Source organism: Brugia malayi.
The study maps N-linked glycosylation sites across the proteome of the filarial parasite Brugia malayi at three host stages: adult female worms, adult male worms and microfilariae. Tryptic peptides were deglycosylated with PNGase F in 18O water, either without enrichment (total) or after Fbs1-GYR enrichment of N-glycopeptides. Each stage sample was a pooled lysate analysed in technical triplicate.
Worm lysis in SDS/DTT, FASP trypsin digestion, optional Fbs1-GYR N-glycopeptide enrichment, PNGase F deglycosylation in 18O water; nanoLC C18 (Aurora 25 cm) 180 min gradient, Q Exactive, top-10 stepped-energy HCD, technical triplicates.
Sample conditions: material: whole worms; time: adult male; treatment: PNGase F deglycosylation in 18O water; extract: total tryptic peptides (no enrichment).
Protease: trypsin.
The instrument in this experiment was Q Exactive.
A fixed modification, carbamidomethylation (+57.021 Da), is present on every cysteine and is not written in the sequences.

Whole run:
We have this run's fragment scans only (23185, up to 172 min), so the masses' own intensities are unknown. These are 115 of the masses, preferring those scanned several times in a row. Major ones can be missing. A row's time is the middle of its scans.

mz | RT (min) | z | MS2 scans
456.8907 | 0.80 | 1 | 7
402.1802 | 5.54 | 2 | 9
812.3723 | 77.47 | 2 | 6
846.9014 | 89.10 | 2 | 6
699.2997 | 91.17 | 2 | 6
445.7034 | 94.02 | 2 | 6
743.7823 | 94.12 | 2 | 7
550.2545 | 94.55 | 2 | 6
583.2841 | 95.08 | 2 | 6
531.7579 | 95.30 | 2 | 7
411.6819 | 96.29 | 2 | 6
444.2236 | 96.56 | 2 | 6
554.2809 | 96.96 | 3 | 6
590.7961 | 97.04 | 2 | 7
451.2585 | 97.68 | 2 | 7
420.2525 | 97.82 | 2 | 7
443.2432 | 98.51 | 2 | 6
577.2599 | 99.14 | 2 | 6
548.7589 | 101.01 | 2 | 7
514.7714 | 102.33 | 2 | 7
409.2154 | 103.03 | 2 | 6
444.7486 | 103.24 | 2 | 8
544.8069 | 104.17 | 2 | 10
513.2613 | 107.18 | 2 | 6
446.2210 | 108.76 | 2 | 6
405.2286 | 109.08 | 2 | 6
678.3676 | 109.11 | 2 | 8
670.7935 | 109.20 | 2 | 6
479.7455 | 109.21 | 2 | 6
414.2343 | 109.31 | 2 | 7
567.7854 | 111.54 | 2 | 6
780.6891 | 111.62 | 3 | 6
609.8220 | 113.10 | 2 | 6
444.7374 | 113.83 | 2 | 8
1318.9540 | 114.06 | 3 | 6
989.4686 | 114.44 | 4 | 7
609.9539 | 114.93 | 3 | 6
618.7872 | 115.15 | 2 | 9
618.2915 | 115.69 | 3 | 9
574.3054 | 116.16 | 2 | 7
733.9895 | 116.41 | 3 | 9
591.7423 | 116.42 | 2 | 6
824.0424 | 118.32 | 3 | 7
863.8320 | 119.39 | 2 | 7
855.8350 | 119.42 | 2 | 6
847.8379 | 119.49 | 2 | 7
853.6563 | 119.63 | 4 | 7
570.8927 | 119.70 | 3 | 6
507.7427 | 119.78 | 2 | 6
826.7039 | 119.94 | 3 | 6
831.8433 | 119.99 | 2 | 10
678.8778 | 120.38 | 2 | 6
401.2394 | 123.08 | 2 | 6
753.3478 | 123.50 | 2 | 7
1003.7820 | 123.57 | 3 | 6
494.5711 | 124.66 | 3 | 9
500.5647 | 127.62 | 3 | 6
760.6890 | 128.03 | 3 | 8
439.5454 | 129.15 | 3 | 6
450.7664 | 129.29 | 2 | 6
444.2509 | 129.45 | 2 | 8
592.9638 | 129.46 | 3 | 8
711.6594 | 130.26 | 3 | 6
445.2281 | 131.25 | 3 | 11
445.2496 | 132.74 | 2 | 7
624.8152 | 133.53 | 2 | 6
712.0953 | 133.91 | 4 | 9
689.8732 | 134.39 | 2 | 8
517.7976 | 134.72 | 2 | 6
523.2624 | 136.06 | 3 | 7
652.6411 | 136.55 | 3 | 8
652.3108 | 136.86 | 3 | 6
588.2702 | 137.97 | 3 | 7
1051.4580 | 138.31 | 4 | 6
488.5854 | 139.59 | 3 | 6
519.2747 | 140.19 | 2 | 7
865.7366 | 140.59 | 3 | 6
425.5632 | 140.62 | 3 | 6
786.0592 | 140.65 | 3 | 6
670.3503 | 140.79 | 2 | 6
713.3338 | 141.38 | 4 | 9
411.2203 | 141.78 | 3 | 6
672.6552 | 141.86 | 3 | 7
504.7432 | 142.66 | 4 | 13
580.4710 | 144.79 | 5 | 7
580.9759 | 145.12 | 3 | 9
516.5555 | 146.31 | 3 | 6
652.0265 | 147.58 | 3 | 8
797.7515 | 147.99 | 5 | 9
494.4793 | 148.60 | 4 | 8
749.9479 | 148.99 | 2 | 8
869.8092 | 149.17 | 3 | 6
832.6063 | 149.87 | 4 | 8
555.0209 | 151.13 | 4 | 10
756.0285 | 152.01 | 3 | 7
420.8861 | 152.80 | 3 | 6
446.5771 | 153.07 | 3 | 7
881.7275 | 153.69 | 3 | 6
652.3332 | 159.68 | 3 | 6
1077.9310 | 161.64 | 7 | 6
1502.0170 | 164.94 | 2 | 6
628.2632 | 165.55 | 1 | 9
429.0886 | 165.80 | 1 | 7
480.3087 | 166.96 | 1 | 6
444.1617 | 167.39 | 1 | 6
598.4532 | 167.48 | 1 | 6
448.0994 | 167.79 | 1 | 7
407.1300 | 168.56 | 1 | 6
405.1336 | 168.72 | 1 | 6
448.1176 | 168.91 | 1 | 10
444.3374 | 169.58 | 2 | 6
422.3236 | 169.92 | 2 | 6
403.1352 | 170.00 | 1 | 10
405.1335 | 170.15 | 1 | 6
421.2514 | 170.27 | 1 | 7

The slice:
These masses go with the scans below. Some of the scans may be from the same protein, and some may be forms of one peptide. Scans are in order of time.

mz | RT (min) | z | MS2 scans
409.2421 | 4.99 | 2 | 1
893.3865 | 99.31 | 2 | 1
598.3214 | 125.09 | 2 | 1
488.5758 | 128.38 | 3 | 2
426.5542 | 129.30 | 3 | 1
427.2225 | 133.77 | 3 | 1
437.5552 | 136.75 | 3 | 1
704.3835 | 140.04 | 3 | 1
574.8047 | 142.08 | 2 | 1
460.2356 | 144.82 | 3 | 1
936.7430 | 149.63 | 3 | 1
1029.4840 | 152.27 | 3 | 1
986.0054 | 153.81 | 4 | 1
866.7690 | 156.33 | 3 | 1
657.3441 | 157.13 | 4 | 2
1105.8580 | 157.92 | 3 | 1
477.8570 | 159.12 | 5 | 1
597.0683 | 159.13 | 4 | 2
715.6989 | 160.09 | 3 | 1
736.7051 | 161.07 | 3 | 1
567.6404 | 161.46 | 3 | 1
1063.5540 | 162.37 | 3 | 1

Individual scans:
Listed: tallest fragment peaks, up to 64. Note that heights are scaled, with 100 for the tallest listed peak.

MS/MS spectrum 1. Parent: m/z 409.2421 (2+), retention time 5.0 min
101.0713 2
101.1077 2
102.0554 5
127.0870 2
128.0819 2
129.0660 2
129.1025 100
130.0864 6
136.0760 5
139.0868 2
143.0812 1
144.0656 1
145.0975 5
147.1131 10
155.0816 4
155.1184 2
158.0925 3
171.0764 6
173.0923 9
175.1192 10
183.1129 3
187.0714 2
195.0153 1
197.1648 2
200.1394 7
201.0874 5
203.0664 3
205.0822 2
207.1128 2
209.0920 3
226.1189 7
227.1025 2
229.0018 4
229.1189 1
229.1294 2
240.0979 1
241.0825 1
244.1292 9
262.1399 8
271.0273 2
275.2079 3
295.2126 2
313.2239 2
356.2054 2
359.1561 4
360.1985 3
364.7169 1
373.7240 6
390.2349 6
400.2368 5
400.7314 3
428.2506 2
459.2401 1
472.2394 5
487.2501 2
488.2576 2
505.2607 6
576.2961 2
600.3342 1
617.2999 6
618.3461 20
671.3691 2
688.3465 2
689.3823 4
Fragment annotation: 147.1131: y1 +K | 262.1399: y2 +D | 390.2349: y3 +K | 505.2607: y4 +D | 618.3461: y5 +L | 373.7240: y6++ +K | 200.1394: b2 +AK | 313.2239: b3 +L | 428.2506: b4 +D | 671.3691: b6 +KD | 129.1025: y1-H2O | 130.0864: y1-NH3 | 244.1292: y2-H2O | 487.2501: y4-H2O | 600.3342: y5-H2O | 364.7169: y6-H2O++ | 183.1129: b2-NH3 | 295.2126: b3-H2O | 400.2368: precursor-H2O++ | 400.7314: precursor-NH3++ | 359.1561: int. DKD | 472.2394: int. LDKD | 101.1077: K immonium
Plausible peptides:
1. AKLDKDK (confidence 90%)

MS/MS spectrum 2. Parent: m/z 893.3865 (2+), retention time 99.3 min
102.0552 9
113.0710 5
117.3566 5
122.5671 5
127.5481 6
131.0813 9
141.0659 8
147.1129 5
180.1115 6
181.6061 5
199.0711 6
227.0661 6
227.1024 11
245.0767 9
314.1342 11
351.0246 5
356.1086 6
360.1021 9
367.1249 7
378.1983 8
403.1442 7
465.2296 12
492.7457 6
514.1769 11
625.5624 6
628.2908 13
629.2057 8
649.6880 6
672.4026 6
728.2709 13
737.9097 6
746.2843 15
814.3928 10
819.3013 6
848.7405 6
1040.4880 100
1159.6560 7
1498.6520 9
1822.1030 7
Fragment annotation: 147.1129: y1 +K | 378.1983: y4 +SSG | 465.2296: y5 +S | 628.2908: y6 +Y | 814.3928: y8 +SV | 1040.4880: y10 +PE | 1498.6520: y14 | 403.1442: b4 | 746.2843: b7 +EDV | 141.0659: b2-H2O | 514.1769: b5-H2O | 629.2057: b6-H2O | 728.2709: b7-H2O | 131.0813: a2 | 227.0661: int. ED-H2O | 227.1024: int. PE | 245.0767: int. ED | 314.1342: int. PES | 360.1021: int. DED | 102.0552: E immonium
Plausible peptides:
1. GTEDEDVPESVYSSSGK (confidence 99%)
From: Mitochondrial glycoprotein (Bma-cri-3, A0A4E9F3S9)

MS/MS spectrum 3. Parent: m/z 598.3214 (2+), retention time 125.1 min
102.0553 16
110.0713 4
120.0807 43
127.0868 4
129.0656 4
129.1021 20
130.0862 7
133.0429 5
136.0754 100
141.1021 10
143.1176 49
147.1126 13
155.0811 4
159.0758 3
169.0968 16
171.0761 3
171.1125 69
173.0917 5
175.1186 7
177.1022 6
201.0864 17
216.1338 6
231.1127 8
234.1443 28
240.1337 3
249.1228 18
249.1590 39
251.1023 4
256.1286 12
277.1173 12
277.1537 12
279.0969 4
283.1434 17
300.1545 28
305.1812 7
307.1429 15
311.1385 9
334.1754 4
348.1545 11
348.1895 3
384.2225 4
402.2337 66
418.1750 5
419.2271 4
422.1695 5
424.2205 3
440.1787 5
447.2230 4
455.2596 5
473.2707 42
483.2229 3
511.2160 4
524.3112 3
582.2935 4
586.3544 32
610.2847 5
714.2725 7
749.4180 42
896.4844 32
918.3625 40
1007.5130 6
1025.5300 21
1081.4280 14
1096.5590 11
Fragment annotation: 147.1126: y1 +K | 234.1443: y2 +S | 305.1812: y3 +A | 402.2337: y4 +P | 473.2707: y5 +A | 586.3544: y6 +I | 749.4180: y7 +Y | 896.4844: y8 +F | 1025.5300: y9 +E | 1096.5590: y10 +A | 171.1125: b2 +VA | 300.1545: b3 +E | 447.2230: b4 +F | 610.2847: b5 +Y | 129.1021: y1-H2O | 130.0862: y1-NH3 | 216.1338: y2-H2O | 384.2225: y4-H2O | 455.2596: y5-H2O | 1007.5130: y9-H2O | 143.1176: a2 | 419.2271: a4 | 582.2935: a5 | 141.1021: int. AP-CO | 159.0758: int. AS | 169.0968: int. AP | 173.0917: int. AE-CO | 201.0864: int. AE | 240.1337: int. APA | 249.1228: int. EF-CO | 256.1286: int. PAS | 277.1173: int. EF | 283.1434: int. FY-CO | 311.1385: int. FY | 348.1545: int. AEF | 348.1895: int. YIA | 422.1695: int. EFY-H2O | 424.2205: int. FYI | 440.1787: int. EFY | 511.2160: int. AEFY | 102.0553: E immonium | 120.0807: F immonium | 136.0754: Y immonium
Plausible peptides:
1. VAEFYIAPASK (confidence 99%)
From: Mitochondrial glycoprotein (Bma-cri-3, A0A4E9F3S9)
Another precursor seems to contribute: IYGFYDECK/2 at m/z 597.76, with 277.1537: b2 | 307.1429: y2 | 334.1754: b3 | 714.2725: y5 | 918.3625: y7 | 1081.4280: y8

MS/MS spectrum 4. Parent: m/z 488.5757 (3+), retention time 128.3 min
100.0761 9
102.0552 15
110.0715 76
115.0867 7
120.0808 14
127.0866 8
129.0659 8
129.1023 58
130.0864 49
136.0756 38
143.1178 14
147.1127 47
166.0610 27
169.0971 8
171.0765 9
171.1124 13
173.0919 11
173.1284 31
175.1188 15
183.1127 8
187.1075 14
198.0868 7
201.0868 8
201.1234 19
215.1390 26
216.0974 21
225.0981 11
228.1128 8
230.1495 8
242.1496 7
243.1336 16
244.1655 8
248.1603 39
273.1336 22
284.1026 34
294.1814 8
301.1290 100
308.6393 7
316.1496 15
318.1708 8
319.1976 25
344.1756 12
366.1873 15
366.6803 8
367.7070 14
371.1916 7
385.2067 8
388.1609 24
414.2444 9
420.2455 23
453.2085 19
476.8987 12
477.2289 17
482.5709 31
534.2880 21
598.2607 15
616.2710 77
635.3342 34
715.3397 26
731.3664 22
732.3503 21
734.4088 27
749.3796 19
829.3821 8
Fragment annotation: 147.1127: y1 +K | 248.1603: y2 +T | 319.1976: y3 +A | 420.2455: y4 +T | 534.2880: y5 +N | 635.3342: y6 +T | 318.1708: y6++ | 749.3796: y7 +N | 301.1290: b2 +YH | 388.1609: b3 +S | 616.2710: b5 +LD | 308.6393: b5++ | 715.3397: b6 +V | 829.3821: b7 +N | 129.1023: y1-H2O | 130.0864: y1-NH3 | 230.1495: y2-H2O | 731.3664: y7-H2O | 732.3503: y7-NH3 | 366.1873: y7-H2O++ | 366.6803: y7-NH3++ | 598.2607: b5-H2O | 273.1336: a2 | 482.5709: precursor-H2O+++ | 173.0919: int. TA | 173.1284: int. SL-CO | 183.1127: int. SL-H2O | 198.0868: int. NT-H2O | 201.1234: int. SL | 216.0974: int. NT | 225.0981: int. HS | 316.1496: int. SLD | 453.2085: int. HSLD | 110.0715: H immonium | 136.0756: Y immonium
Plausible peptides:
1. YHSLDVNTNTATK (confidence 99%)
From: Uncharacterized protein (Bma-dig-1, A0A4E9F4E4)

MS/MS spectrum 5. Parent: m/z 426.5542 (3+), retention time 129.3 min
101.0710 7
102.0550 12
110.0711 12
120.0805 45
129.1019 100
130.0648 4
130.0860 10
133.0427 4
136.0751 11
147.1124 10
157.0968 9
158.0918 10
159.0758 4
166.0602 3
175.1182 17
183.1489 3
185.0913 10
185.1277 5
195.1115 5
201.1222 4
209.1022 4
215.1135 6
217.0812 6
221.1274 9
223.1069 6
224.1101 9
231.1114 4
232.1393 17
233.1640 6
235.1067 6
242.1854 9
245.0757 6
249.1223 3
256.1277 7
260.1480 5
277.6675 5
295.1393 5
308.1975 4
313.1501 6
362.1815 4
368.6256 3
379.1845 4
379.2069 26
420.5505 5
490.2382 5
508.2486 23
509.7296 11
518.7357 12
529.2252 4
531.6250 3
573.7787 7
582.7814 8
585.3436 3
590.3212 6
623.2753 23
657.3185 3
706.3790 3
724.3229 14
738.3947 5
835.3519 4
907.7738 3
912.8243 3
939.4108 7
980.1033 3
Fragment annotation: 175.1182: y1 +R | 232.1393: y2 +G | 379.2069: y3 +F | 508.2486: y4 +E | 623.2753: y5 +D | 724.3229: y6 +T | 939.4108: y8 +SQ | 518.7357: y9++ +P | 582.7814: y10++ +K | 242.1854: b2 +IK | 277.6675: b5++ +PSQ | 158.0918: y1-NH3 | 215.1135: y2-NH3 | 362.1815: y3-NH3 | 490.2382: y4-H2O | 835.3519: y7-NH3 | 509.7296: y9-H2O++ | 573.7787: y10-H2O++ | 420.5505: precursor-H2O+++ | 157.0968: int. PS-CO | 185.0913: int. PS | 217.0812: int. TD | 245.0757: int. DE | 295.1393: int. PSQ-H2O | 313.1501: int. PSQ | 529.2252: int. PSQTD | 101.0710: Q immonium | 102.0550: E immonium | 120.0805: F immonium
Plausible peptides:
1. IKPSQTDEFGR (confidence 99%)
From: Uncharacterized protein (Bma-dig-1, A0A4E9F4E4)

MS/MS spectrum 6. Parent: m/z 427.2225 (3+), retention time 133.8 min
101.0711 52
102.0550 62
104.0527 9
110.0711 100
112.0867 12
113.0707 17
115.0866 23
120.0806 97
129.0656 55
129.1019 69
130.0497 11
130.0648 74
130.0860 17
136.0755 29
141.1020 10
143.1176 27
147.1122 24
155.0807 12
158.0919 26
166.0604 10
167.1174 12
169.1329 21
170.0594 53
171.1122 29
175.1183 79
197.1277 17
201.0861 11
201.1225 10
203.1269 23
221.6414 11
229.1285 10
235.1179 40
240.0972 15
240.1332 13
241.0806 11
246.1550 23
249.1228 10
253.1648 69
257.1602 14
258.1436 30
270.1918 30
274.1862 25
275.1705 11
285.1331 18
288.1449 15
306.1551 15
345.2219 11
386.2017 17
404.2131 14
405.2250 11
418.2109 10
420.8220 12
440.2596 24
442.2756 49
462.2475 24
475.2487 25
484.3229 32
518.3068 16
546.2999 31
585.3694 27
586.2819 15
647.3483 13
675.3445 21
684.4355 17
Fragment annotation: 147.1122: y1 +K | 275.1705: y2 +Q | 404.2131: y3 +E | 475.2487: y4 +A | 270.1918: b2 +LR | 546.2999: b4 +FE | 675.3445: b5 +E | 129.1019: y1-H2O | 130.0860: y1-NH3 | 257.1602: y2-H2O | 258.1436: y2-NH3 | 386.2017: y3-H2O | 586.2819: y5-NH3 | 253.1648: b2-NH3 | 518.3068: a4 | 647.3483: a5 | 101.0711: Q immonium | 102.0550: E immonium | 112.0867: R-NH3 immonium | 120.0806: F immonium
Plausible peptides:
1. LRFEEQAEQK as its M+2 isotope (confidence 99%)
From: Lysine--tRNA ligase (Bma-kars-1, A0A0I9N4I6)

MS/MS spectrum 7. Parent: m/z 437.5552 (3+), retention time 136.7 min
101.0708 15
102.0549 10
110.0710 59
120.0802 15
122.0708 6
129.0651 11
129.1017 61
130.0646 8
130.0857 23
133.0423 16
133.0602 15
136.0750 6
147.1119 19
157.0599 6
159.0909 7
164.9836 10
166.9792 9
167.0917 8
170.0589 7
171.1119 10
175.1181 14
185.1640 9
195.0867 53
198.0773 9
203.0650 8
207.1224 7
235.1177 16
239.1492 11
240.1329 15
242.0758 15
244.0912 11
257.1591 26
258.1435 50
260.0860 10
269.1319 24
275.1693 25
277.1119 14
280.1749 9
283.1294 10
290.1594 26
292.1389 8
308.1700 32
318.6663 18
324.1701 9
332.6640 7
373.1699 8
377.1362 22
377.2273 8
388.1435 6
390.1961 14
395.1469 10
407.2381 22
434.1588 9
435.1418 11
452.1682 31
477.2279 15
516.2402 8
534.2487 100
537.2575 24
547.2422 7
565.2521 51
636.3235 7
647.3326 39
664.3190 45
Fragment annotation: 147.1119: y1 +K | 275.1693: y2 +Q | 390.1961: y3 +D | 477.2279: y4 +S | 534.2487: y5 +G | 647.3326: y6 +L | 324.1701: y6++ | 395.1469: b3 +CPH | 198.0773: b3++ | 452.1682: b4 +G | 565.2521: b5 +L | 283.1294: b5++ | 664.3190: b6 +V | 332.6640: b6++ | 129.1017: y1-H2O | 130.0857: y1-NH3 | 257.1591: y2-H2O | 258.1435: y2-NH3 | 373.1699: y3-NH3 | 516.2402: y5-H2O | 377.1362: b3-H2O | 434.1588: b4-H2O | 547.2422: b5-H2O | 133.0423: a1 | 537.2575: a5 | 636.3235: a6 | 167.0917: int. HG-CO | 171.1119: int. GL | 195.0867: int. HG | 203.0650: int. SD | 207.1224: int. PH-CO | 235.1177: int. PH | 242.0758: int. GSD-H2O | 244.0912: int. DQ | 260.0860: int. GSD | 292.1389: int. PHG | 308.1700: int. HGL | 388.1435: int. GSDQ | 407.2381: int. HGLV | 101.0708: Q immonium | 110.0710: H immonium
Plausible peptides:
1. CPHGLVLGSDQK (confidence 99%)
From: Uncharacterized protein (Bma-dig-1, A0A4E9F4E4)

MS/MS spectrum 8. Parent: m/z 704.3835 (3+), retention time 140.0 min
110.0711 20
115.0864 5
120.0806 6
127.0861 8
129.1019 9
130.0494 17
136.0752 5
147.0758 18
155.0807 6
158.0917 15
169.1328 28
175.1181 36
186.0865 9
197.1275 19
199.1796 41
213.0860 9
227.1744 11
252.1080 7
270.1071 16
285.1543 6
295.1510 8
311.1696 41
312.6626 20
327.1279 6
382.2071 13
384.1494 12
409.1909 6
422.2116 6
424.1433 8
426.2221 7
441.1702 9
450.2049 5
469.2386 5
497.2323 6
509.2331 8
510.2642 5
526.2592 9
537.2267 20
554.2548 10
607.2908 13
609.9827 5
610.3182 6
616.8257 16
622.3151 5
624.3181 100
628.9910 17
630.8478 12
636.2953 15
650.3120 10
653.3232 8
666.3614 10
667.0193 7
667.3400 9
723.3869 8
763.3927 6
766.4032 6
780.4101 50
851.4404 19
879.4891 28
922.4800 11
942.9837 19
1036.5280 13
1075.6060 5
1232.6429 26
Fragment annotation: 175.1181: y1 +R | 426.2221: y3 +NH | 624.3181: y5 +PT | 312.6626: y5++ | 723.3869: y6 +V | 851.4404: y8 +AG | 922.4800: y9 +A | 1036.5280: y10 +N | 1232.6429: y12 +PV | 616.8257: y12++ | 666.3614: y13++ +V | 609.9827: y18+++ | 942.9837: y19++ +G | 628.9910: y19+++ | 227.1744: b2 +II | 667.3400: b7 | 879.4891: b9 +IV | 1075.6060: b11 +PV | 158.0917: y1-NH3 | 295.1510: y2-NH3 | 409.1909: y3-NH3 | 607.2908: y5-NH3 | 650.3120: b7-NH3 | 763.3927: b8-NH3 | 199.1796: a2 | 127.0861: int. GP-CO | 155.0807: int. GP | 169.1328: int. VP-CO | 186.0865: int. NA | 197.1275: int. VP | 213.0860: int. PD | 252.1080: int. NH | 270.1071: int. GPD | 285.1543: int. GNI | 311.1696: int. PVN | 327.1279: int. GPDG | 382.2071: int. PVNA | 384.1494: int. PDGN | 450.2049: int. PTNH | 497.2323: int. PDGNI | 510.2642: int. PVNAAG | 110.0711: H immonium | 610.3182: y18+++ isotope
Plausible peptides:
1. IIGPDGNIVPVNAAGVPTNHR (confidence 99%)
From: Uncharacterized protein (Bma-dig-1, A0A4E9F4E4)

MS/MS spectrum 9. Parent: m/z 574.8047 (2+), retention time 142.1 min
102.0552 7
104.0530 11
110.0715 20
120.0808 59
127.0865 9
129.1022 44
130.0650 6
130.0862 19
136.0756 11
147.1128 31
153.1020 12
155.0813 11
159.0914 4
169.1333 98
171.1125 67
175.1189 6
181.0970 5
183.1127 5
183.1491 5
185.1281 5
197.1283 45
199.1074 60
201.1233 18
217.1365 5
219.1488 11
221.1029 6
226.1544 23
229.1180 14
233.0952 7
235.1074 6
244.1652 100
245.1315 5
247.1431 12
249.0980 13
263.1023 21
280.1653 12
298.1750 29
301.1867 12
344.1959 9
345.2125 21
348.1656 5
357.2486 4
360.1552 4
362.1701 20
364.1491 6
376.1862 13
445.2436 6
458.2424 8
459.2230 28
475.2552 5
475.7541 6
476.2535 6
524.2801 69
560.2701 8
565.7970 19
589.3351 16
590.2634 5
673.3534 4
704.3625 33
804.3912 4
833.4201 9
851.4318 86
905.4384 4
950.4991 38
Fragment annotation: 147.1128: y1 +K | 244.1652: y2 +P | 345.2125: y3 +T | 476.2535: y4 +M | 589.3351: y5 +I | 704.3625: y6 +D | 851.4318: y7 +F | 950.4991: y8 +V | 475.7541: y8++ | 524.2801: y9++ +P | 199.1074: b2 +TP | 298.1750: b3 +V | 445.2436: b4 +F | 560.2701: b5 +D | 673.3534: b6 +I | 804.3912: b7 +M | 905.4384: b8 +T | 129.1022: y1-H2O | 130.0862: y1-NH3 | 226.1544: y2-H2O | 458.2424: y4-H2O | 459.2230: y4-NH3 | 833.4201: y7-H2O | 181.0970: b2-H2O | 280.1653: b3-H2O | 171.1125: a2 | 565.7970: precursor-H2O++ | 169.1333: int. PV-CO | 197.1283: int. PV | 201.1233: int. DI-CO | 217.1365: int. IM-CO | 219.1488: int. VF-CO | 229.1180: int. DI | 233.0952: int. MT | 235.1074: int. FD-CO | 245.1315: int. IM | 247.1431: int. VF | 263.1023: int. FD | 344.1959: int. PVF | 360.1552: int. DIM | 362.1701: int. VFD | 376.1862: int. FDI | 475.2552: int. VFDI | 104.0530: M immonium | 120.0808: F immonium
Plausible peptides:
1. TPVFDIMTPK (confidence 99%)
From: Uncharacterized protein (Bma-dig-1, A0A4E9F4E4)

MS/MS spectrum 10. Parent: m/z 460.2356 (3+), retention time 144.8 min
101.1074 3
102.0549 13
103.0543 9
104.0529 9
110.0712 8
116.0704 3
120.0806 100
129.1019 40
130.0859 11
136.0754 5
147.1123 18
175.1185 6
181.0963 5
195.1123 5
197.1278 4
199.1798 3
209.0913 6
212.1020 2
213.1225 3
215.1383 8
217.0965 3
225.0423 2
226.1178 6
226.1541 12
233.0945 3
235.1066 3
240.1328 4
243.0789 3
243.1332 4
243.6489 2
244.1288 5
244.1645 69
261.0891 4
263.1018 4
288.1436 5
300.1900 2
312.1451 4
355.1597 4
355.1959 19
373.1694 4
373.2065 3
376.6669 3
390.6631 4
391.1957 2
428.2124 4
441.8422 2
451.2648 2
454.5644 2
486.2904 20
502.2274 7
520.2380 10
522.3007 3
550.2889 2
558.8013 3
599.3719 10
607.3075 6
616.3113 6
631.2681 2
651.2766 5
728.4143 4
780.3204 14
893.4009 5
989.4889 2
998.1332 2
Fragment annotation: 147.1123: y1 +K | 244.1645: y2 +P | 373.2065: y3 +E | 486.2904: y4 +L | 243.6489: y4++ | 599.3719: y5 +I | 300.1900: y5++ | 728.4143: y6 +E | 558.8013: y9++ +KEM | 616.3113: y10++ +D | 263.1018: b2 +FD | 391.1957: b3 +K | 520.2380: b4 +E | 651.2766: b5 +M | 780.3204: b6 +E | 390.6631: b6++ | 893.4009: b7 +I | 129.1019: y1-H2O | 130.0859: y1-NH3 | 226.1541: y2-H2O | 355.1959: y3-H2O | 550.2889: y9-NH3++ | 607.3075: y10-H2O++ | 502.2274: b4-H2O | 235.1066: a2 | 215.1383: int. EI-CO | 233.0945: int. EM-CO | 243.0789: int. EM-H2O | 243.1332: int. EI | 244.1288: int. DK | 261.0891: int. EM | 355.1597: int. DKE-H2O | 373.1694: int. DKE | 101.1074: K immonium | 102.0549: E immonium | 104.0529: M immonium | 120.0806: F immonium
Plausible peptides:
1. FDKEMEILEPK (confidence 99%)
From: Uncharacterized protein (Bma-dig-1, A0A4E9F4E4)

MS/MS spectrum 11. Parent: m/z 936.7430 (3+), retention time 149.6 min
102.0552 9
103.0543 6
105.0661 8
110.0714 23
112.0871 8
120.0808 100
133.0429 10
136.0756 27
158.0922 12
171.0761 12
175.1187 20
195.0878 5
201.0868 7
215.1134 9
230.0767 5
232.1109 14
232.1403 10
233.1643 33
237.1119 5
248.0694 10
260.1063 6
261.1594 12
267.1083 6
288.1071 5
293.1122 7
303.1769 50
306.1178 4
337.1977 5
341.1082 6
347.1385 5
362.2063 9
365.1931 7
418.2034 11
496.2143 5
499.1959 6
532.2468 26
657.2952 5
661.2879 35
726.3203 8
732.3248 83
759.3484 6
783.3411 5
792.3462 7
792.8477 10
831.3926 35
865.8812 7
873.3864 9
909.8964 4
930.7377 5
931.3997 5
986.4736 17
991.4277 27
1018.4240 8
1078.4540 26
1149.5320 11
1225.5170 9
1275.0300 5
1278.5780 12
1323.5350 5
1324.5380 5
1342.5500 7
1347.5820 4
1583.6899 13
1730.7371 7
Fragment annotation: 175.1187: y1 +R | 232.1403: y2 +G | 303.1769: y3 +A | 418.2034: y4 +D | 532.2468: y5 +N | 661.2879: y6 +E | 732.3248: y7 +A | 831.3926: y8 +V | 991.4277: y9 +C | 496.2143: y9++ | 1078.4540: y10 +S | 1225.5170: y11 +F | 261.1594: b2 +FI | 362.2063: b3 +T | 759.3484: b6 +MEH | 873.3864: b8 +GG | 986.4736: b9 +L | 1149.5320: b10 +Y | 1278.5780: b11 +E | 158.0922: y1-NH3 | 215.1134: y2-NH3 | 1323.5350: y12-NH3 | 233.1643: a2 | 195.0878: int. HG | 201.0868: int. AE | 230.0767: int. ND | 232.1109: int. CV-CO | 248.0694: int. SC | 260.1063: int. CV | 267.1083: int. EH | 293.1122: int. YE | 347.1385: int. SCV | 365.1931: int. HGGL | 499.1959: int. TMEH | 102.0552: E immonium | 110.0714: H immonium | 112.0871: R-NH3 immonium | 120.0808: F immonium | 133.0429: C(cam) immonium | 136.0756: Y immonium | 1324.5380: y12-NH3 isotope
Plausible peptides:
1. FITMEHGGLYESTN[Deamidated]FSCVAENDAGR as its M+2 isotope (confidence 90%)
From: Uncharacterized protein (Bma-dig-1, A0A4E9F4E4)

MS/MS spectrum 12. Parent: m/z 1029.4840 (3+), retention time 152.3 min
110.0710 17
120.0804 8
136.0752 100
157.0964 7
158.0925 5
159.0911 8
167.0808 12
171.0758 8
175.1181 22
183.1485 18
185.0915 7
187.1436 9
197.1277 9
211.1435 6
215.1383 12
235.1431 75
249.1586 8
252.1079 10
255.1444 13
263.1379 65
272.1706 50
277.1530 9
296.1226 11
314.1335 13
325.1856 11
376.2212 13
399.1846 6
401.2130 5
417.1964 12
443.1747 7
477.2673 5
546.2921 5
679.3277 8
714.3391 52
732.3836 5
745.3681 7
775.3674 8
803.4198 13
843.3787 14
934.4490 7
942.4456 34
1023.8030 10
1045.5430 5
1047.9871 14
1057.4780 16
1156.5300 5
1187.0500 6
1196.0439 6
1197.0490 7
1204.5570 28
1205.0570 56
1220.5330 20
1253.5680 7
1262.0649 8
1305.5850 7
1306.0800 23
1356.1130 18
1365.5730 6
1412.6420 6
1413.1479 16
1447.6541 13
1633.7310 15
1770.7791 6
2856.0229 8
Fragment annotation: 175.1181: y1 +R | 272.1706: y2 +P | 401.2130: y3 +E | 714.3391: y6 +PSE | 843.3787: y7 +E | 942.4456: y8 +V | 1057.4780: y9 +D | 1220.5330: y10 +Y | 1447.6541: y12 +NI | 1633.7310: y13 +W | 1770.7791: y14 +H | 1047.9871: y17++ +PIN | 1204.5570: y20++ +PSE | 1262.0649: y21++ +D | 1305.5850: y22++ +S | 1356.1130: y23++ +T | 1412.6420: y24++ +L | 263.1379: b2 +VY | 376.2212: b3 +L | 477.2673: b4 +T | 679.3277: b6 +SD | 1187.0500: b20++ | 158.0925: y1-NH3 | 255.1444: y2-NH3 | 1196.0439: y20-NH3++ | 1253.5680: y21-NH3++ | 546.2921: b5-H2O | 235.1431: a2 | 1023.8030: precursor-NH3+++ | 157.0964: int. PS-CO | 167.0808: int. PS-H2O | 183.1485: int. PI-CO | 185.0915: int. PS | 187.1436: int. LT-CO | 197.1277: int. LT-H2O | 211.1435: int. PI | 215.1383: int. LT | 249.1586: int. YL-CO | 252.1079: int. NH | 277.1530: int. YL | 296.1226: int. PSE-H2O | 314.1335: int. PSE | 325.1856: int. PIN | 417.1964: int. LTSD | 443.1747: int. EPSE | 110.0710: H immonium | 136.0752: Y immonium | 159.0911: W immonium | 1205.0570: y20++ isotope | 1413.1479: y24++ isotope
Plausible peptides:
1. VYLTSDPSEPINHWNIYDVEPSEEPR (confidence 99%)
From: Uncharacterized protein (Bma-dig-1, A0A4E9F4E4)

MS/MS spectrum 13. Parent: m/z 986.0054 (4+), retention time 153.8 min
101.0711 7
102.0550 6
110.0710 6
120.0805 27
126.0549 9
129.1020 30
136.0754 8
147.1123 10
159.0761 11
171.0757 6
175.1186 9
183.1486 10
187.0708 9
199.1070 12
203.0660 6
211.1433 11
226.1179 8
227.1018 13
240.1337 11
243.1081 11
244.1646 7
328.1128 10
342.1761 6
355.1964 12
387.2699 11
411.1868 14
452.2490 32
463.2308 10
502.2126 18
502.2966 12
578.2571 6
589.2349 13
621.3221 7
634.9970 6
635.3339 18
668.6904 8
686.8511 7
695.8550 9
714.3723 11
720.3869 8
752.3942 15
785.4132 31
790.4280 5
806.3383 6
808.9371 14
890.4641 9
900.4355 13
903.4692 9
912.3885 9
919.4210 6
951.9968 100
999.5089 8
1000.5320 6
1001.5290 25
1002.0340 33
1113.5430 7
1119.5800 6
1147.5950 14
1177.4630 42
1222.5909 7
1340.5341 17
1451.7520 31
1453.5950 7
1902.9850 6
Fragment annotation: 175.1186: y1 +R | 387.2699: y3 +VI | 502.2966: y4 +D | 714.3723: y6 +PD | 785.4132: y7 +A | 900.4355: y8 +D | 999.5089: y9 +V | 1113.5430: y10 +N | 1451.7520: y13 +PQI | 790.4280: y14++ +K | 903.4692: y16++ +PE | 1902.9850: y17 +P | 951.9968: y17++ | 634.9970: y17+++ | 1001.5290: y18++ +V | 187.0708: b2 +GE | 502.2126: b5 +IDS | 912.3885: b9 | 159.0761: a2 | 183.1486: int. PI-CO | 199.1070: int. EP-CO | 203.0660: int. DS | 211.1433: int. PI | 226.1179: int. PQ | 227.1018: int. EP | 328.1128: int. PDD | 355.1964: int. PEK | 411.1868: int. PPSE | 452.2490: int. PPEK | 621.3221: int. PPSEPI | 101.0711: Q immonium | 102.0550: E immonium | 120.0805: F immonium | 1002.0340: y18++ isotope
Plausible peptides:
1. GEIDSPPSEPIVFQTGDGIVPPEKPQINVDAPDDVIR (confidence 90%)
From: Uncharacterized protein (Bma-dig-1, A0A4E9F4E4)

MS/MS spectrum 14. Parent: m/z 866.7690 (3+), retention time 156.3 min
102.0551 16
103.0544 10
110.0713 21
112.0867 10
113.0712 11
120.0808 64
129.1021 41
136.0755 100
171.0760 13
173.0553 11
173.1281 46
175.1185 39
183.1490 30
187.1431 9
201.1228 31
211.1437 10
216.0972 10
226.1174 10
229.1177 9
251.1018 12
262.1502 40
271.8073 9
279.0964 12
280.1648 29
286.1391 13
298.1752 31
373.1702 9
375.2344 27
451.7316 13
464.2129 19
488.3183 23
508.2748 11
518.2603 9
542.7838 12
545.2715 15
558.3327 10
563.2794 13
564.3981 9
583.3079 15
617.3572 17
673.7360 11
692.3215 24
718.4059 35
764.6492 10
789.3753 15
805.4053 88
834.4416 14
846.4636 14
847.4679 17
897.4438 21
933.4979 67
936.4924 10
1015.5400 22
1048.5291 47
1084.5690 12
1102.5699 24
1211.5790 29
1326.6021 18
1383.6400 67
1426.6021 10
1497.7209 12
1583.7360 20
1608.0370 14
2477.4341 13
Fragment annotation: 175.1185: y1 +R | 262.1502: y2 +S | 375.2344: y3 +L | 488.3183: y4 +L | 617.3572: y5 +E | 718.4059: y6 +T | 846.4636: y7 +Q | 933.4979: y8 +S | 1048.5291: y9 +D | 1211.5790: y10 +Y | 1326.6021: y11 +D | 1383.6400: y12 +G | 1583.7360: y14 +SL | 897.4438: y16++ +PI | 464.2129: b4 | 563.2794: b5 +V | 692.3215: b6 +E | 805.4053: b7 +I | 451.7316: b8++ +P | 1015.5400: b9 +I | 508.2748: b9++ | 1102.5699: b10 +S | 545.2715: b5-H2O | 1084.5690: b10-H2O | 542.7838: b10-H2O++ | 173.0553: int. GD | 173.1281: int. IS-CO | 183.1490: int. IP-CO | 201.1228: int. IS | 211.1437: int. IP | 216.0972: int. SQ | 229.1177: int. VE | 251.1018: int. DY-CO | 279.0964: int. DY | 280.1648: int. PIS-H2O | 286.1391: int. LGD | 298.1752: int. PIS | 373.1702: int. SLGD | 583.3079: int. PISLGD | 102.0551: E immonium | 112.0867: R-NH3 immonium | 136.0755: Y immonium
Plausible peptides:
1. YGDKVEIPISLGDYDSQTELLSR (confidence 99%)
From: Uncharacterized protein (Bma-dig-1, A0A4E9F4E4)

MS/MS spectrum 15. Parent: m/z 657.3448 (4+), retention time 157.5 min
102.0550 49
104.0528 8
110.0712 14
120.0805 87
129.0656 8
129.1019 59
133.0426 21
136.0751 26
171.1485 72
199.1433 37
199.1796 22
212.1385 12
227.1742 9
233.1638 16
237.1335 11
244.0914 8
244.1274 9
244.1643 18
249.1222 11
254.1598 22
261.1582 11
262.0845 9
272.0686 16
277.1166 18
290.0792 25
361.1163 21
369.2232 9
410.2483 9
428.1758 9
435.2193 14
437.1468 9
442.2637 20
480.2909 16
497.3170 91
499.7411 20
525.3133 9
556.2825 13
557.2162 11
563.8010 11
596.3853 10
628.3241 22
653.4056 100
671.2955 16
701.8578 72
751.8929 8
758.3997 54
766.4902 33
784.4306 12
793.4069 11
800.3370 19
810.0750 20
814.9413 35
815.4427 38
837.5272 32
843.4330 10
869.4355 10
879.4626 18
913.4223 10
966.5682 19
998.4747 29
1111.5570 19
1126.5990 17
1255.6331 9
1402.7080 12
Fragment annotation: 244.1643: y2 +PK | 497.3170: y4 +PR | 596.3853: y5 +V | 653.4056: y6 +G | 766.4902: y7 +I | 837.5272: y8 +A | 966.5682: y9 +E | 1126.5990: y10 +C | 563.8010: y10++ | 1255.6331: y11 +E | 628.3241: y11++ | 1402.7080: y12 +F | 701.8578: y12++ | 758.3997: y13++ +I | 814.9413: y14++ +L | 879.4626: y15++ +E | 810.0750: y21+++ | 199.1433: b2 +VV | 442.2637: b4 +KD | 869.4355: b8 | 435.2193: b8++ | 998.4747: b9 +E | 499.7411: b9++ | 1111.5570: b10 +L | 556.2825: b10++ | 129.1019: y1-H2O | 480.2909: y4-NH3 | 261.1582: b5-H2O++ | 171.1485: a2 | 199.1796: int. LI-CO | 227.1742: int. LI | 244.0914: int. NE | 244.1274: int. KD | 249.1222: int. FE-CO | 254.1598: int. PR | 262.0845: int. EC-CO | 272.0686: int. EC-H2O | 277.1166: int. FE | 290.0792: int. EC | 361.1163: int. CEA | 410.2483: int. GVPR | 428.1758: int. PSNE | 437.1468: int. FEC | 557.2162: int. PSNEE | 102.0550: E immonium | 120.0805: F immonium | 133.0426: C(cam) immonium | 815.4427: y14++ isotope
Plausible peptides:
1. VVKDPSNEELIFECEAIGVPRPK (confidence 99%)
From: Uncharacterized protein (Bma-dig-1, A0A4E9F4E4)

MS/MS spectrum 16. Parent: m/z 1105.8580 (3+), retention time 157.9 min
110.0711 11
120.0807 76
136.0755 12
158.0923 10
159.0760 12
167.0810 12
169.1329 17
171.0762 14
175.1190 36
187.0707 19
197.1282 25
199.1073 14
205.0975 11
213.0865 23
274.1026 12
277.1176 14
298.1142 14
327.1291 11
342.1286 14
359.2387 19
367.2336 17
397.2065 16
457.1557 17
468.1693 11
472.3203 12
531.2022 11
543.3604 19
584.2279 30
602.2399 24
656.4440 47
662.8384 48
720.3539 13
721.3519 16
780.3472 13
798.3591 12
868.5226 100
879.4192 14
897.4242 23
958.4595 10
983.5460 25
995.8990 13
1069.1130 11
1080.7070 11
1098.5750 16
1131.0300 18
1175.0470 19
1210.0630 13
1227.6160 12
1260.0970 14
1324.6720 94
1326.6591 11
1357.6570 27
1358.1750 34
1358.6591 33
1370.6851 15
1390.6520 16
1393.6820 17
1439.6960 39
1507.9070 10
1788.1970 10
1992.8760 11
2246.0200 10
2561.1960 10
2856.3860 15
Fragment annotation: 175.1190: y1 +R | 359.2387: y3 +AL | 472.3203: y4 +L | 543.3604: y5 +A | 656.4440: y6 +L | 868.5226: y8 +PD | 983.5460: y9 +D | 1098.5750: y10 +D | 1227.6160: y11 +E | 1324.6720: y12 +P | 662.8384: y12++ | 1439.6960: y13 +D | 720.3539: y13++ | 1131.0300: y22++ | 1210.0630: y24++ +AS | 1357.6570: y27++ +PVV | 2856.3860: y29 +AA | 187.0707: b2 +GE | 531.2022: b6 | 602.2399: b7 +A | 798.3591: b9 +PV | 897.4242: b10 +V | 158.0923: y1-NH3 | 584.2279: b7-H2O | 780.3472: b9-H2O | 879.4192: b10-H2O | 159.0760: a2 | 274.1026: a3 | 169.1329: int. PV-CO | 197.1282: int. PV | 205.0975: int. GF | 213.0865: int. DP | 277.1176: int. FE | 342.1286: int. DPE | 367.2336: int. APVV | 397.2065: int. PDLA | 457.1557: int. DPED | 120.0807: F immonium
Plausible peptides:
1. GEDGTAAPVVASGGGGFEFGIDPEDDPDLALALR (confidence 99%)
From: 26S proteasome non-ATPase regulatory subunit 4 (bma-rpn-10, A0A0K0J2P8)

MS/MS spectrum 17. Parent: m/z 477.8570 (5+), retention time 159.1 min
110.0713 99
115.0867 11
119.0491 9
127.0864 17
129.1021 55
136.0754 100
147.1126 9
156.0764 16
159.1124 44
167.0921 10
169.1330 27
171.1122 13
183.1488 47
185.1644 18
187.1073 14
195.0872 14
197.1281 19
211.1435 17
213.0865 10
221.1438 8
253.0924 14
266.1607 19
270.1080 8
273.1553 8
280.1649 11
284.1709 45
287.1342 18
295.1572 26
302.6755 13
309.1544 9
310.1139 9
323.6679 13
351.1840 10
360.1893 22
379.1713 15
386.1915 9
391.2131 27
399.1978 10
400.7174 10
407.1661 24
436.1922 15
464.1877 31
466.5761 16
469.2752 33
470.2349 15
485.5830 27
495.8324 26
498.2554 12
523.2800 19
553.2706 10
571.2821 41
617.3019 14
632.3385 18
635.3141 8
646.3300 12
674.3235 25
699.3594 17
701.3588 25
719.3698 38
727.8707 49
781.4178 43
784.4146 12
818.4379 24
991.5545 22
Fragment annotation: 147.1126: y1 +K | 284.1709: y2 +H | 399.1978: y3 +D | 470.2349: y4 +A | 571.2821: y5 +T | 781.4178: y7 +PI | 391.2131: y7++ | 991.5545: y9 +PL | 699.3594: y13++ | 466.5761: y13+++ | 727.8707: y14++ +G | 485.5830: y14+++ | 784.4146: y15++ +I | 523.2800: y15+++ | 273.1553: b3 +SGK | 469.2752: b5 +PV | 632.3385: b6 +Y | 719.3698: b7 +S | 360.1893: b7++ | 818.4379: b8 +V | 129.1021: y1-H2O | 266.1607: y2-H2O | 553.2706: y5-H2O | 351.1840: b7-H2O++ | 400.7174: b8-H2O++ | 159.1124: int. SV-CO | 167.0921: int. GH-CO | 169.1330: int. PV-CO | 171.1122: int. IG | 183.1488: int. PL-CO | 187.1073: int. SV | 195.0872: int. GH | 197.1281: int. PV | 211.1435: int. PL | 213.0865: int. PD | 253.0924: int. DH | 270.1080: int. GPD | 310.1139: int. DGH | 407.1661: int. PDGH | 498.2554: int. PITAD | 617.3019: int. PDGHPL | 635.3141: int. PITADH | 110.0713: H immonium | 136.0754: Y immonium
Plausible peptides:
1. SGKPVYSVIGPDGHPLPITADHK (confidence 99%)
From: Uncharacterized protein (Bma-dig-1, A0A4E9F4E4)

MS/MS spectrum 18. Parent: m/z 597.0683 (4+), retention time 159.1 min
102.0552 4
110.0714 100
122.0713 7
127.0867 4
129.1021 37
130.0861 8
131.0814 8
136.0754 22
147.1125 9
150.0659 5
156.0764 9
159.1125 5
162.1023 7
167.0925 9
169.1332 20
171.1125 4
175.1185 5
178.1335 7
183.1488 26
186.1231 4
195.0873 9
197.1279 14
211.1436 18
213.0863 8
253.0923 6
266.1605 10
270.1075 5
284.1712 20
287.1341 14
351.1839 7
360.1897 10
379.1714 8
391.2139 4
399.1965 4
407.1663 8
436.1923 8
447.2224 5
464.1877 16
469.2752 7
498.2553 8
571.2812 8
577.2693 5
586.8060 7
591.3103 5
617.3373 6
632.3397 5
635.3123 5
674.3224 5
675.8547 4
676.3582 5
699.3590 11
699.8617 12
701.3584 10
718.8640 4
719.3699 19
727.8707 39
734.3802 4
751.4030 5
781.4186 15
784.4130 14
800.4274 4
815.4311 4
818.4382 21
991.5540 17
Same neutral mass as scan 17, at another charge and at about the same time. The peaks in common include that scan's y3, y5, y7, y7++, y9, y13++, y14++ and y15++.
Fragment annotation: 147.1125: y1 +K | 284.1712: y2 +H | 399.1965: y3 +D | 571.2812: y5 +TA | 781.4186: y7 +PI | 391.2139: y7++ | 991.5540: y9 +PL | 699.3590: y13++ | 727.8707: y14++ +G | 784.4130: y15++ +I | 469.2752: b5 | 632.3397: b6 +Y | 719.3699: b7 +S | 360.1897: b7++ | 818.4382: b8 +V | 129.1021: y1-H2O | 130.0861: y1-NH3 | 266.1605: y2-H2O | 718.8640: y14-H2O++ | 351.1839: b7-H2O++ | 800.4274: b8-H2O | 167.0925: int. GH-CO | 169.1332: int. PV-CO | 171.1125: int. IG | 183.1488: int. PL-CO | 186.1231: int. GK | 195.0873: int. GH | 197.1279: int. PV | 211.1436: int. PL | 213.0863: int. PD | 253.0923: int. DH | 270.1075: int. GPD | 407.1663: int. PDGH | 447.2224: int. PVYS | 498.2553: int. PITAD | 635.3123: int. PITADH | 110.0714: H immonium | 136.0754: Y immonium | 699.8617: y13++ isotope
Plausible peptides:
1. SGKPVYSVIGPDGHPLPITADHK (confidence 99%)
From: Uncharacterized protein (Bma-dig-1, A0A4E9F4E4)

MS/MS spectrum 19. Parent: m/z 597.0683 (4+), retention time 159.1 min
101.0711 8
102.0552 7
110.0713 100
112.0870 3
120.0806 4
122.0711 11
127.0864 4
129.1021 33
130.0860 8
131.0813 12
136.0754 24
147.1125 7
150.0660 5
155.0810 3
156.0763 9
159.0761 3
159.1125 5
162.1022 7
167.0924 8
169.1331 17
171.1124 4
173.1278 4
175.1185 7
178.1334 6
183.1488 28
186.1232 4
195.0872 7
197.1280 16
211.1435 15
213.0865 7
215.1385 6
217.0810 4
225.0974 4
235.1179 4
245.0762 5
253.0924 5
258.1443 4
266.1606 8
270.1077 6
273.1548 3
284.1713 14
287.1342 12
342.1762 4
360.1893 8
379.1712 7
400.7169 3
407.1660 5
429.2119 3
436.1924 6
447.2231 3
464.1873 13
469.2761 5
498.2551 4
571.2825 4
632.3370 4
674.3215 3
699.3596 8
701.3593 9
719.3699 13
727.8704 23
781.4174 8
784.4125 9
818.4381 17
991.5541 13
Same precursor as scan 18 and at about the same time. Shared peaks include that scan's y1, y2, y5, y7, y9, y13++, y14++ and y15++.
Fragment annotation: 147.1125: y1 +K | 284.1713: y2 +H | 571.2825: y5 +TAD | 781.4174: y7 +PI | 991.5541: y9 +PL | 699.3596: y13++ | 727.8704: y14++ +G | 784.4125: y15++ +I | 273.1548: b3 +SGK | 469.2761: b5 +PV | 632.3370: b6 +Y | 719.3699: b7 +S | 360.1893: b7++ | 818.4381: b8 +V | 129.1021: y1-H2O | 130.0860: y1-NH3 | 266.1606: y2-H2O | 400.7169: b8-H2O++ | 127.0864: int. GP-CO | 155.0810: int. GP | 167.0924: int. GH-CO | 169.1331: int. PV-CO | 171.1124: int. IG | 183.1488: int. PL-CO | 186.1232: int. GK | 195.0872: int. GH | 197.1280: int. PV | 211.1435: int. PL | 213.0865: int. PD | 215.1385: int. IT | 225.0974: int. DH-CO | 235.1179: int. HP | 253.0924: int. DH | 270.1077: int. GPD | 407.1660: int. PDGH | 447.2231: int. PVYS | 498.2551: int. PITAD | 110.0713: H immonium | 136.0754: Y immonium
Plausible peptides:
1. SGKPVYSVIGPDGHPLPITADHK (confidence 99%)
From: Uncharacterized protein (Bma-dig-1, A0A4E9F4E4)

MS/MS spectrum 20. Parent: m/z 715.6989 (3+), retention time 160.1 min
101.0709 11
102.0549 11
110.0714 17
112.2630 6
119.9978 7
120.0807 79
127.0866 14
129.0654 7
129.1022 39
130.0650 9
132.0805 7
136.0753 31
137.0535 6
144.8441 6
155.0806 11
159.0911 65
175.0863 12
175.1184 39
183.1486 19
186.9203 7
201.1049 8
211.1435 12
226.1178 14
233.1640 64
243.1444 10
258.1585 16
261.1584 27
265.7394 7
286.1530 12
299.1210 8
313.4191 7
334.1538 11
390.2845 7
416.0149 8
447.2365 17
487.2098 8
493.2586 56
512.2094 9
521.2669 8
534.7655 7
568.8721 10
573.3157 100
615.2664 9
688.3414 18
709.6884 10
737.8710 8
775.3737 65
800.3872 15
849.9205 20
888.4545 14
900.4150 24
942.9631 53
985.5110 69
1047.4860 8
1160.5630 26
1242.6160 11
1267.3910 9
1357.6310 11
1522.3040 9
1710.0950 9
Fragment annotation: 175.1184: y1 +R | 573.3157: y5 | 688.3414: y6 +D | 775.3737: y7 +S | 888.4545: y8 +L | 985.5110: y9 +P | 493.2586: y9++ | 1242.6160: y11 +EQ | 1357.6310: y12 +D | 800.3872: y14++ +NK | 849.9205: y15++ +V | 942.9631: y16++ +W | 261.1584: b2 +IF | 447.2365: b3 +W | 1160.5630: b9 | 243.1444: b2-H2O | 233.1640: a2 | 709.6884: precursor-H2O+++ | 127.0866: int. GP-CO | 155.0806: int. GP | 183.1486: int. PL-CO | 211.1435: int. PL | 226.1178: int. QP | 258.1585: int. WV-CO | 286.1530: int. WV | 334.1538: int. FW | 487.2098: int. NKDE | 101.0709: Q immonium | 102.0549: E immonium | 120.0807: F immonium | 159.0911: W immonium
Plausible peptides:
1. IFWVNKDEQPLSDGPMLR (confidence 99%)
From: Uncharacterized protein (Bma-dig-1, A0A4E9F4E4)

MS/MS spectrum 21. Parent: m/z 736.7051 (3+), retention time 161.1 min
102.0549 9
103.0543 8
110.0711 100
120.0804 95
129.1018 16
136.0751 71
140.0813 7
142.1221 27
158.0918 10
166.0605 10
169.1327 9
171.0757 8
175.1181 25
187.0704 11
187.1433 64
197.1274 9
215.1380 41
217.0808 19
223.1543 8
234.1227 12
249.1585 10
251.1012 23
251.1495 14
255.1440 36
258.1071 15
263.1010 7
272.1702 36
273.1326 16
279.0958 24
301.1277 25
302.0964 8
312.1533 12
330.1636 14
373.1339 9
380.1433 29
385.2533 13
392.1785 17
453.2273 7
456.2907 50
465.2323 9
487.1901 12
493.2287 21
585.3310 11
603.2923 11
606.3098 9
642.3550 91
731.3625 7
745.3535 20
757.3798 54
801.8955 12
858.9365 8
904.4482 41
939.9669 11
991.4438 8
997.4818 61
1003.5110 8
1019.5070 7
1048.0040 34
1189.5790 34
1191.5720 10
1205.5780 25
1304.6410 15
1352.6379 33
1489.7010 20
Fragment annotation: 175.1181: y1 +R | 272.1702: y2 +P | 385.2533: y3 +L | 456.2907: y4 +A | 585.3310: y5 +E | 642.3550: y6 +G | 757.3798: y7 +D | 904.4482: y8 +F | 1003.5110: y9 +V | 1189.5790: y11 +GE | 1352.6379: y12 +Y | 1489.7010: y13 +H | 745.3535: y13++ | 801.8955: y14++ +I | 939.9669: y16++ +YI | 997.4818: y17++ +D | 1048.0040: y18++ +T | 215.1380: b2 +IT | 330.1636: b3 +D | 493.2287: b4 +Y | 606.3098: b5 +I | 1019.5070: b8 +IHY | 1205.5780: b10 +GE | 603.2923: b10++ | 1304.6410: b11 +V | 158.0918: y1-NH3 | 255.1440: y2-NH3 | 197.1274: b2-H2O | 312.1533: b3-H2O | 187.1433: a2 | 465.2323: a4 | 187.0704: int. GE | 217.0808: int. TD | 223.1543: int. IH-CO | 251.1012: int. DY-CO | 251.1495: int. IH | 258.1071: int. GEA | 263.1010: int. FD | 273.1326: int. HY-CO | 279.0958: int. DY | 301.1277: int. HY | 302.0964: int. DGE | 373.1339: int. DGEA | 380.1433: int. TDY | 392.1785: int. DYI | 487.1901: int. HYGE | 102.0549: E immonium | 110.0711: H immonium | 120.0804: F immonium | 136.0751: Y immonium
Plausible peptides:
1. ITDYIIHYGEVFDGEALPR (confidence 99%)
From: Uncharacterized protein (Bma-dig-1, A0A4E9F4E4)

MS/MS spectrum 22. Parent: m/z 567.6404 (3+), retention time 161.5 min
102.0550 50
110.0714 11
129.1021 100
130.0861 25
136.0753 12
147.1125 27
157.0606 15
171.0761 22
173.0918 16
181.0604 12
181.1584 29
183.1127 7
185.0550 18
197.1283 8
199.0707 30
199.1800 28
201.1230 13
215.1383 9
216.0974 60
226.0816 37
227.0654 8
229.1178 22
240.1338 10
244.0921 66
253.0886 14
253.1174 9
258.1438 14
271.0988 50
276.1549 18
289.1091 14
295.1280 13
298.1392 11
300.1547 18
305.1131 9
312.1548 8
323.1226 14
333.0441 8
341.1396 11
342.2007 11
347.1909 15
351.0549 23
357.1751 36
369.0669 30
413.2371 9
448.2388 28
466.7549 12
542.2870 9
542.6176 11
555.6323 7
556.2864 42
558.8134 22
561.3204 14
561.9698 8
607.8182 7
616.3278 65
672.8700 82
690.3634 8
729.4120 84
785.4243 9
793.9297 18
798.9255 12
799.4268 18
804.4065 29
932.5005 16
Fragment annotation: 147.1125: y1 +K | 276.1549: y2 +E | 347.1909: y3 +A | 448.2388: y4 +T | 561.3204: y5 +I | 690.3634: y6 +E | 804.4065: y7 +N | 932.5005: y8 +K | 466.7549: y8++ | 558.8134: y10++ +AL | 616.3278: y11++ +D | 672.8700: y12++ +I | 729.4120: y13++ +L | 793.9297: y14++ +E | 244.0921: b2 +NE | 357.1751: b3 +L | 129.1021: y1-H2O | 130.0861: y1-NH3 | 258.1438: y2-H2O | 607.8182: y11-NH3++ | 785.4243: y14-NH3++ | 226.0816: b2-H2O | 227.0654: b2-NH3 | 216.0974: a2 | 173.0918: int. TA | 197.1283: int. IT-H2O | 201.1230: int. ID-CO | 215.1383: int. IT | 229.1178: int. ID | 300.1547: int. IDA | 342.2007: int. LID | 413.2371: int. LIDA | 102.0550: E immonium
Plausible peptides:
1. NELIDALKNEITAEK (confidence 99%)
From: Mitochondrial glycoprotein (Bma-cri-3, A0A4E9F3S9)

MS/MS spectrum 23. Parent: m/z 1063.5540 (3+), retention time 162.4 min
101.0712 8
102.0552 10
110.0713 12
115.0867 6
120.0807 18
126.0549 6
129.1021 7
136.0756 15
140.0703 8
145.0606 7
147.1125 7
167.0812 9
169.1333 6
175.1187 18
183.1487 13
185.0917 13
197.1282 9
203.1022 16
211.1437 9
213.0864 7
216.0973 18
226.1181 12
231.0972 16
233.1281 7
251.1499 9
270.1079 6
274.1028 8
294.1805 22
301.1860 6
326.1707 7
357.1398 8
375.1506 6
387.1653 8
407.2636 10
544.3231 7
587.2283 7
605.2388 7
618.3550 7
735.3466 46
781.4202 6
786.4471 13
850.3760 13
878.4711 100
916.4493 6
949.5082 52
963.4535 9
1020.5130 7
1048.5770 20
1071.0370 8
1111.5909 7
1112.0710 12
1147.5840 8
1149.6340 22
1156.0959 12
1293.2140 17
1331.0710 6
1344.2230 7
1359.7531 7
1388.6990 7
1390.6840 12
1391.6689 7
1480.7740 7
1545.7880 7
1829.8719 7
Fragment annotation: 175.1187: y1 +R | 618.3550: y6 | 781.4202: y7 +Y | 878.4711: y8 +P | 949.5082: y9 +A | 1048.5770: y10 +V | 1149.6340: y11 +T | 1359.7531: y13 +PL | 231.0972: b2 +TE | 375.1506: b4 +SG | 605.2388: b6 +ET | 1390.6840: b13 | 1829.8719: b17 | 1020.5130: b19++ +PL | 1071.0370: b20++ +T | 1156.0959: b22++ +VA | 213.0864: b2-H2O | 357.1398: b4-H2O | 587.2283: b6-H2O | 1112.0710: b21-NH3++ | 1147.5840: b22-NH3++ | 203.1022: a2 | 145.0606: int. SG | 169.1333: int. PV-CO | 183.1487: int. PI-CO | 197.1282: int. PV | 211.1437: int. PI | 251.1499: int. IH | 274.1028: int. ESG | 294.1805: int. PPV | 326.1707: int. PID | 407.2636: int. PPVI | 544.3231: int. PPVIH | 102.0552: E immonium | 110.0713: H immonium | 136.0756: Y immonium
Plausible peptides:
1. TESGETPPVIHLEPIDNPLTVAPYGSISVR (confidence 90%)
From: Uncharacterized protein (Bma-dig-1, A0A4E9F4E4)

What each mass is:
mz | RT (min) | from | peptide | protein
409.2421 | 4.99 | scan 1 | AKLDKDK | -
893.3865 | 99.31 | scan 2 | GTEDEDVPESVYSSSGK | Bma-cri-3
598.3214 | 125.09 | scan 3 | VAEFYIAPASK | Bma-cri-3
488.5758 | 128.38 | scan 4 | YHSLDVNTNTATK | Bma-dig-1
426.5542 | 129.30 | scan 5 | IKPSQTDEFGR | Bma-dig-1
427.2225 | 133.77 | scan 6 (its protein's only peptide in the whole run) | LRFEEQAEQK as its M+2 isotope | Bma-kars-1 (rests on one peptide)
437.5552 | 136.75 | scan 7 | CPHGLVLGSDQK | Bma-dig-1
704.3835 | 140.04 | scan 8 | IIGPDGNIVPVNAAGVPTNHR | Bma-dig-1
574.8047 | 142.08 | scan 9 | TPVFDIMTPK | Bma-dig-1
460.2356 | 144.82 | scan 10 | FDKEMEILEPK | Bma-dig-1
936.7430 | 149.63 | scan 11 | FITMEHGGLYESTN[Deamidated]FSCVAENDAGR as its M+2 isotope | Bma-dig-1
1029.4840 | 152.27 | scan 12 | VYLTSDPSEPINHWNIYDVEPSEEPR | Bma-dig-1
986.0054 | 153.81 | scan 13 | GEIDSPPSEPIVFQTGDGIVPPEKPQINVDAPDDVIR | Bma-dig-1
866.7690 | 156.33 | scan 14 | YGDKVEIPISLGDYDSQTELLSR | Bma-dig-1
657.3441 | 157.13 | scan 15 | VVKDPSNEELIFECEAIGVPRPK | Bma-dig-1
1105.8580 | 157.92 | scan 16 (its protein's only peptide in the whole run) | GEDGTAAPVVASGGGGFEFGIDPEDDPDLALALR | bma-rpn-10 (rests on one peptide)
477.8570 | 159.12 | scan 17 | SGKPVYSVIGPDGHPLPITADHK | Bma-dig-1
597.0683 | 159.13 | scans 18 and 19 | SGKPVYSVIGPDGHPLPITADHK | Bma-dig-1
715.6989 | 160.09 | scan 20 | IFWVNKDEQPLSDGPMLR | Bma-dig-1
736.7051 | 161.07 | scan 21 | ITDYIIHYGEVFDGEALPR | Bma-dig-1
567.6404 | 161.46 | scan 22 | NELIDALKNEITAEK | Bma-cri-3
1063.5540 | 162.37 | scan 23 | TESGETPPVIHLEPIDNPLTVAPYGSISVR | Bma-dig-1

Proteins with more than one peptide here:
- Scans 2, 3 and 22: 3 peptides of Mitochondrial glycoprotein (Bma-cri-3, A0A4E9F3S9). These scans cover residues 47-61 and 162-189 of its 242 residues.
- Scans 4, 5, 7, 8, 9, 10, 11, 12, 13, 14, 15, 17, 18, 19, 20, 21 and 23: 15 peptides of Uncharacterized protein (Bma-dig-1, A0A4E9F4E4). These scans cover residues 250-261, 546-570, 693-715, 954-966, 1027-1052, 1200-1229, 1321-1339, 1482-1518, 1539-1556, 2007-2016, 2195-2205, 2210-2220, 3164-3207 and 5548-5570 of its 6469 residues.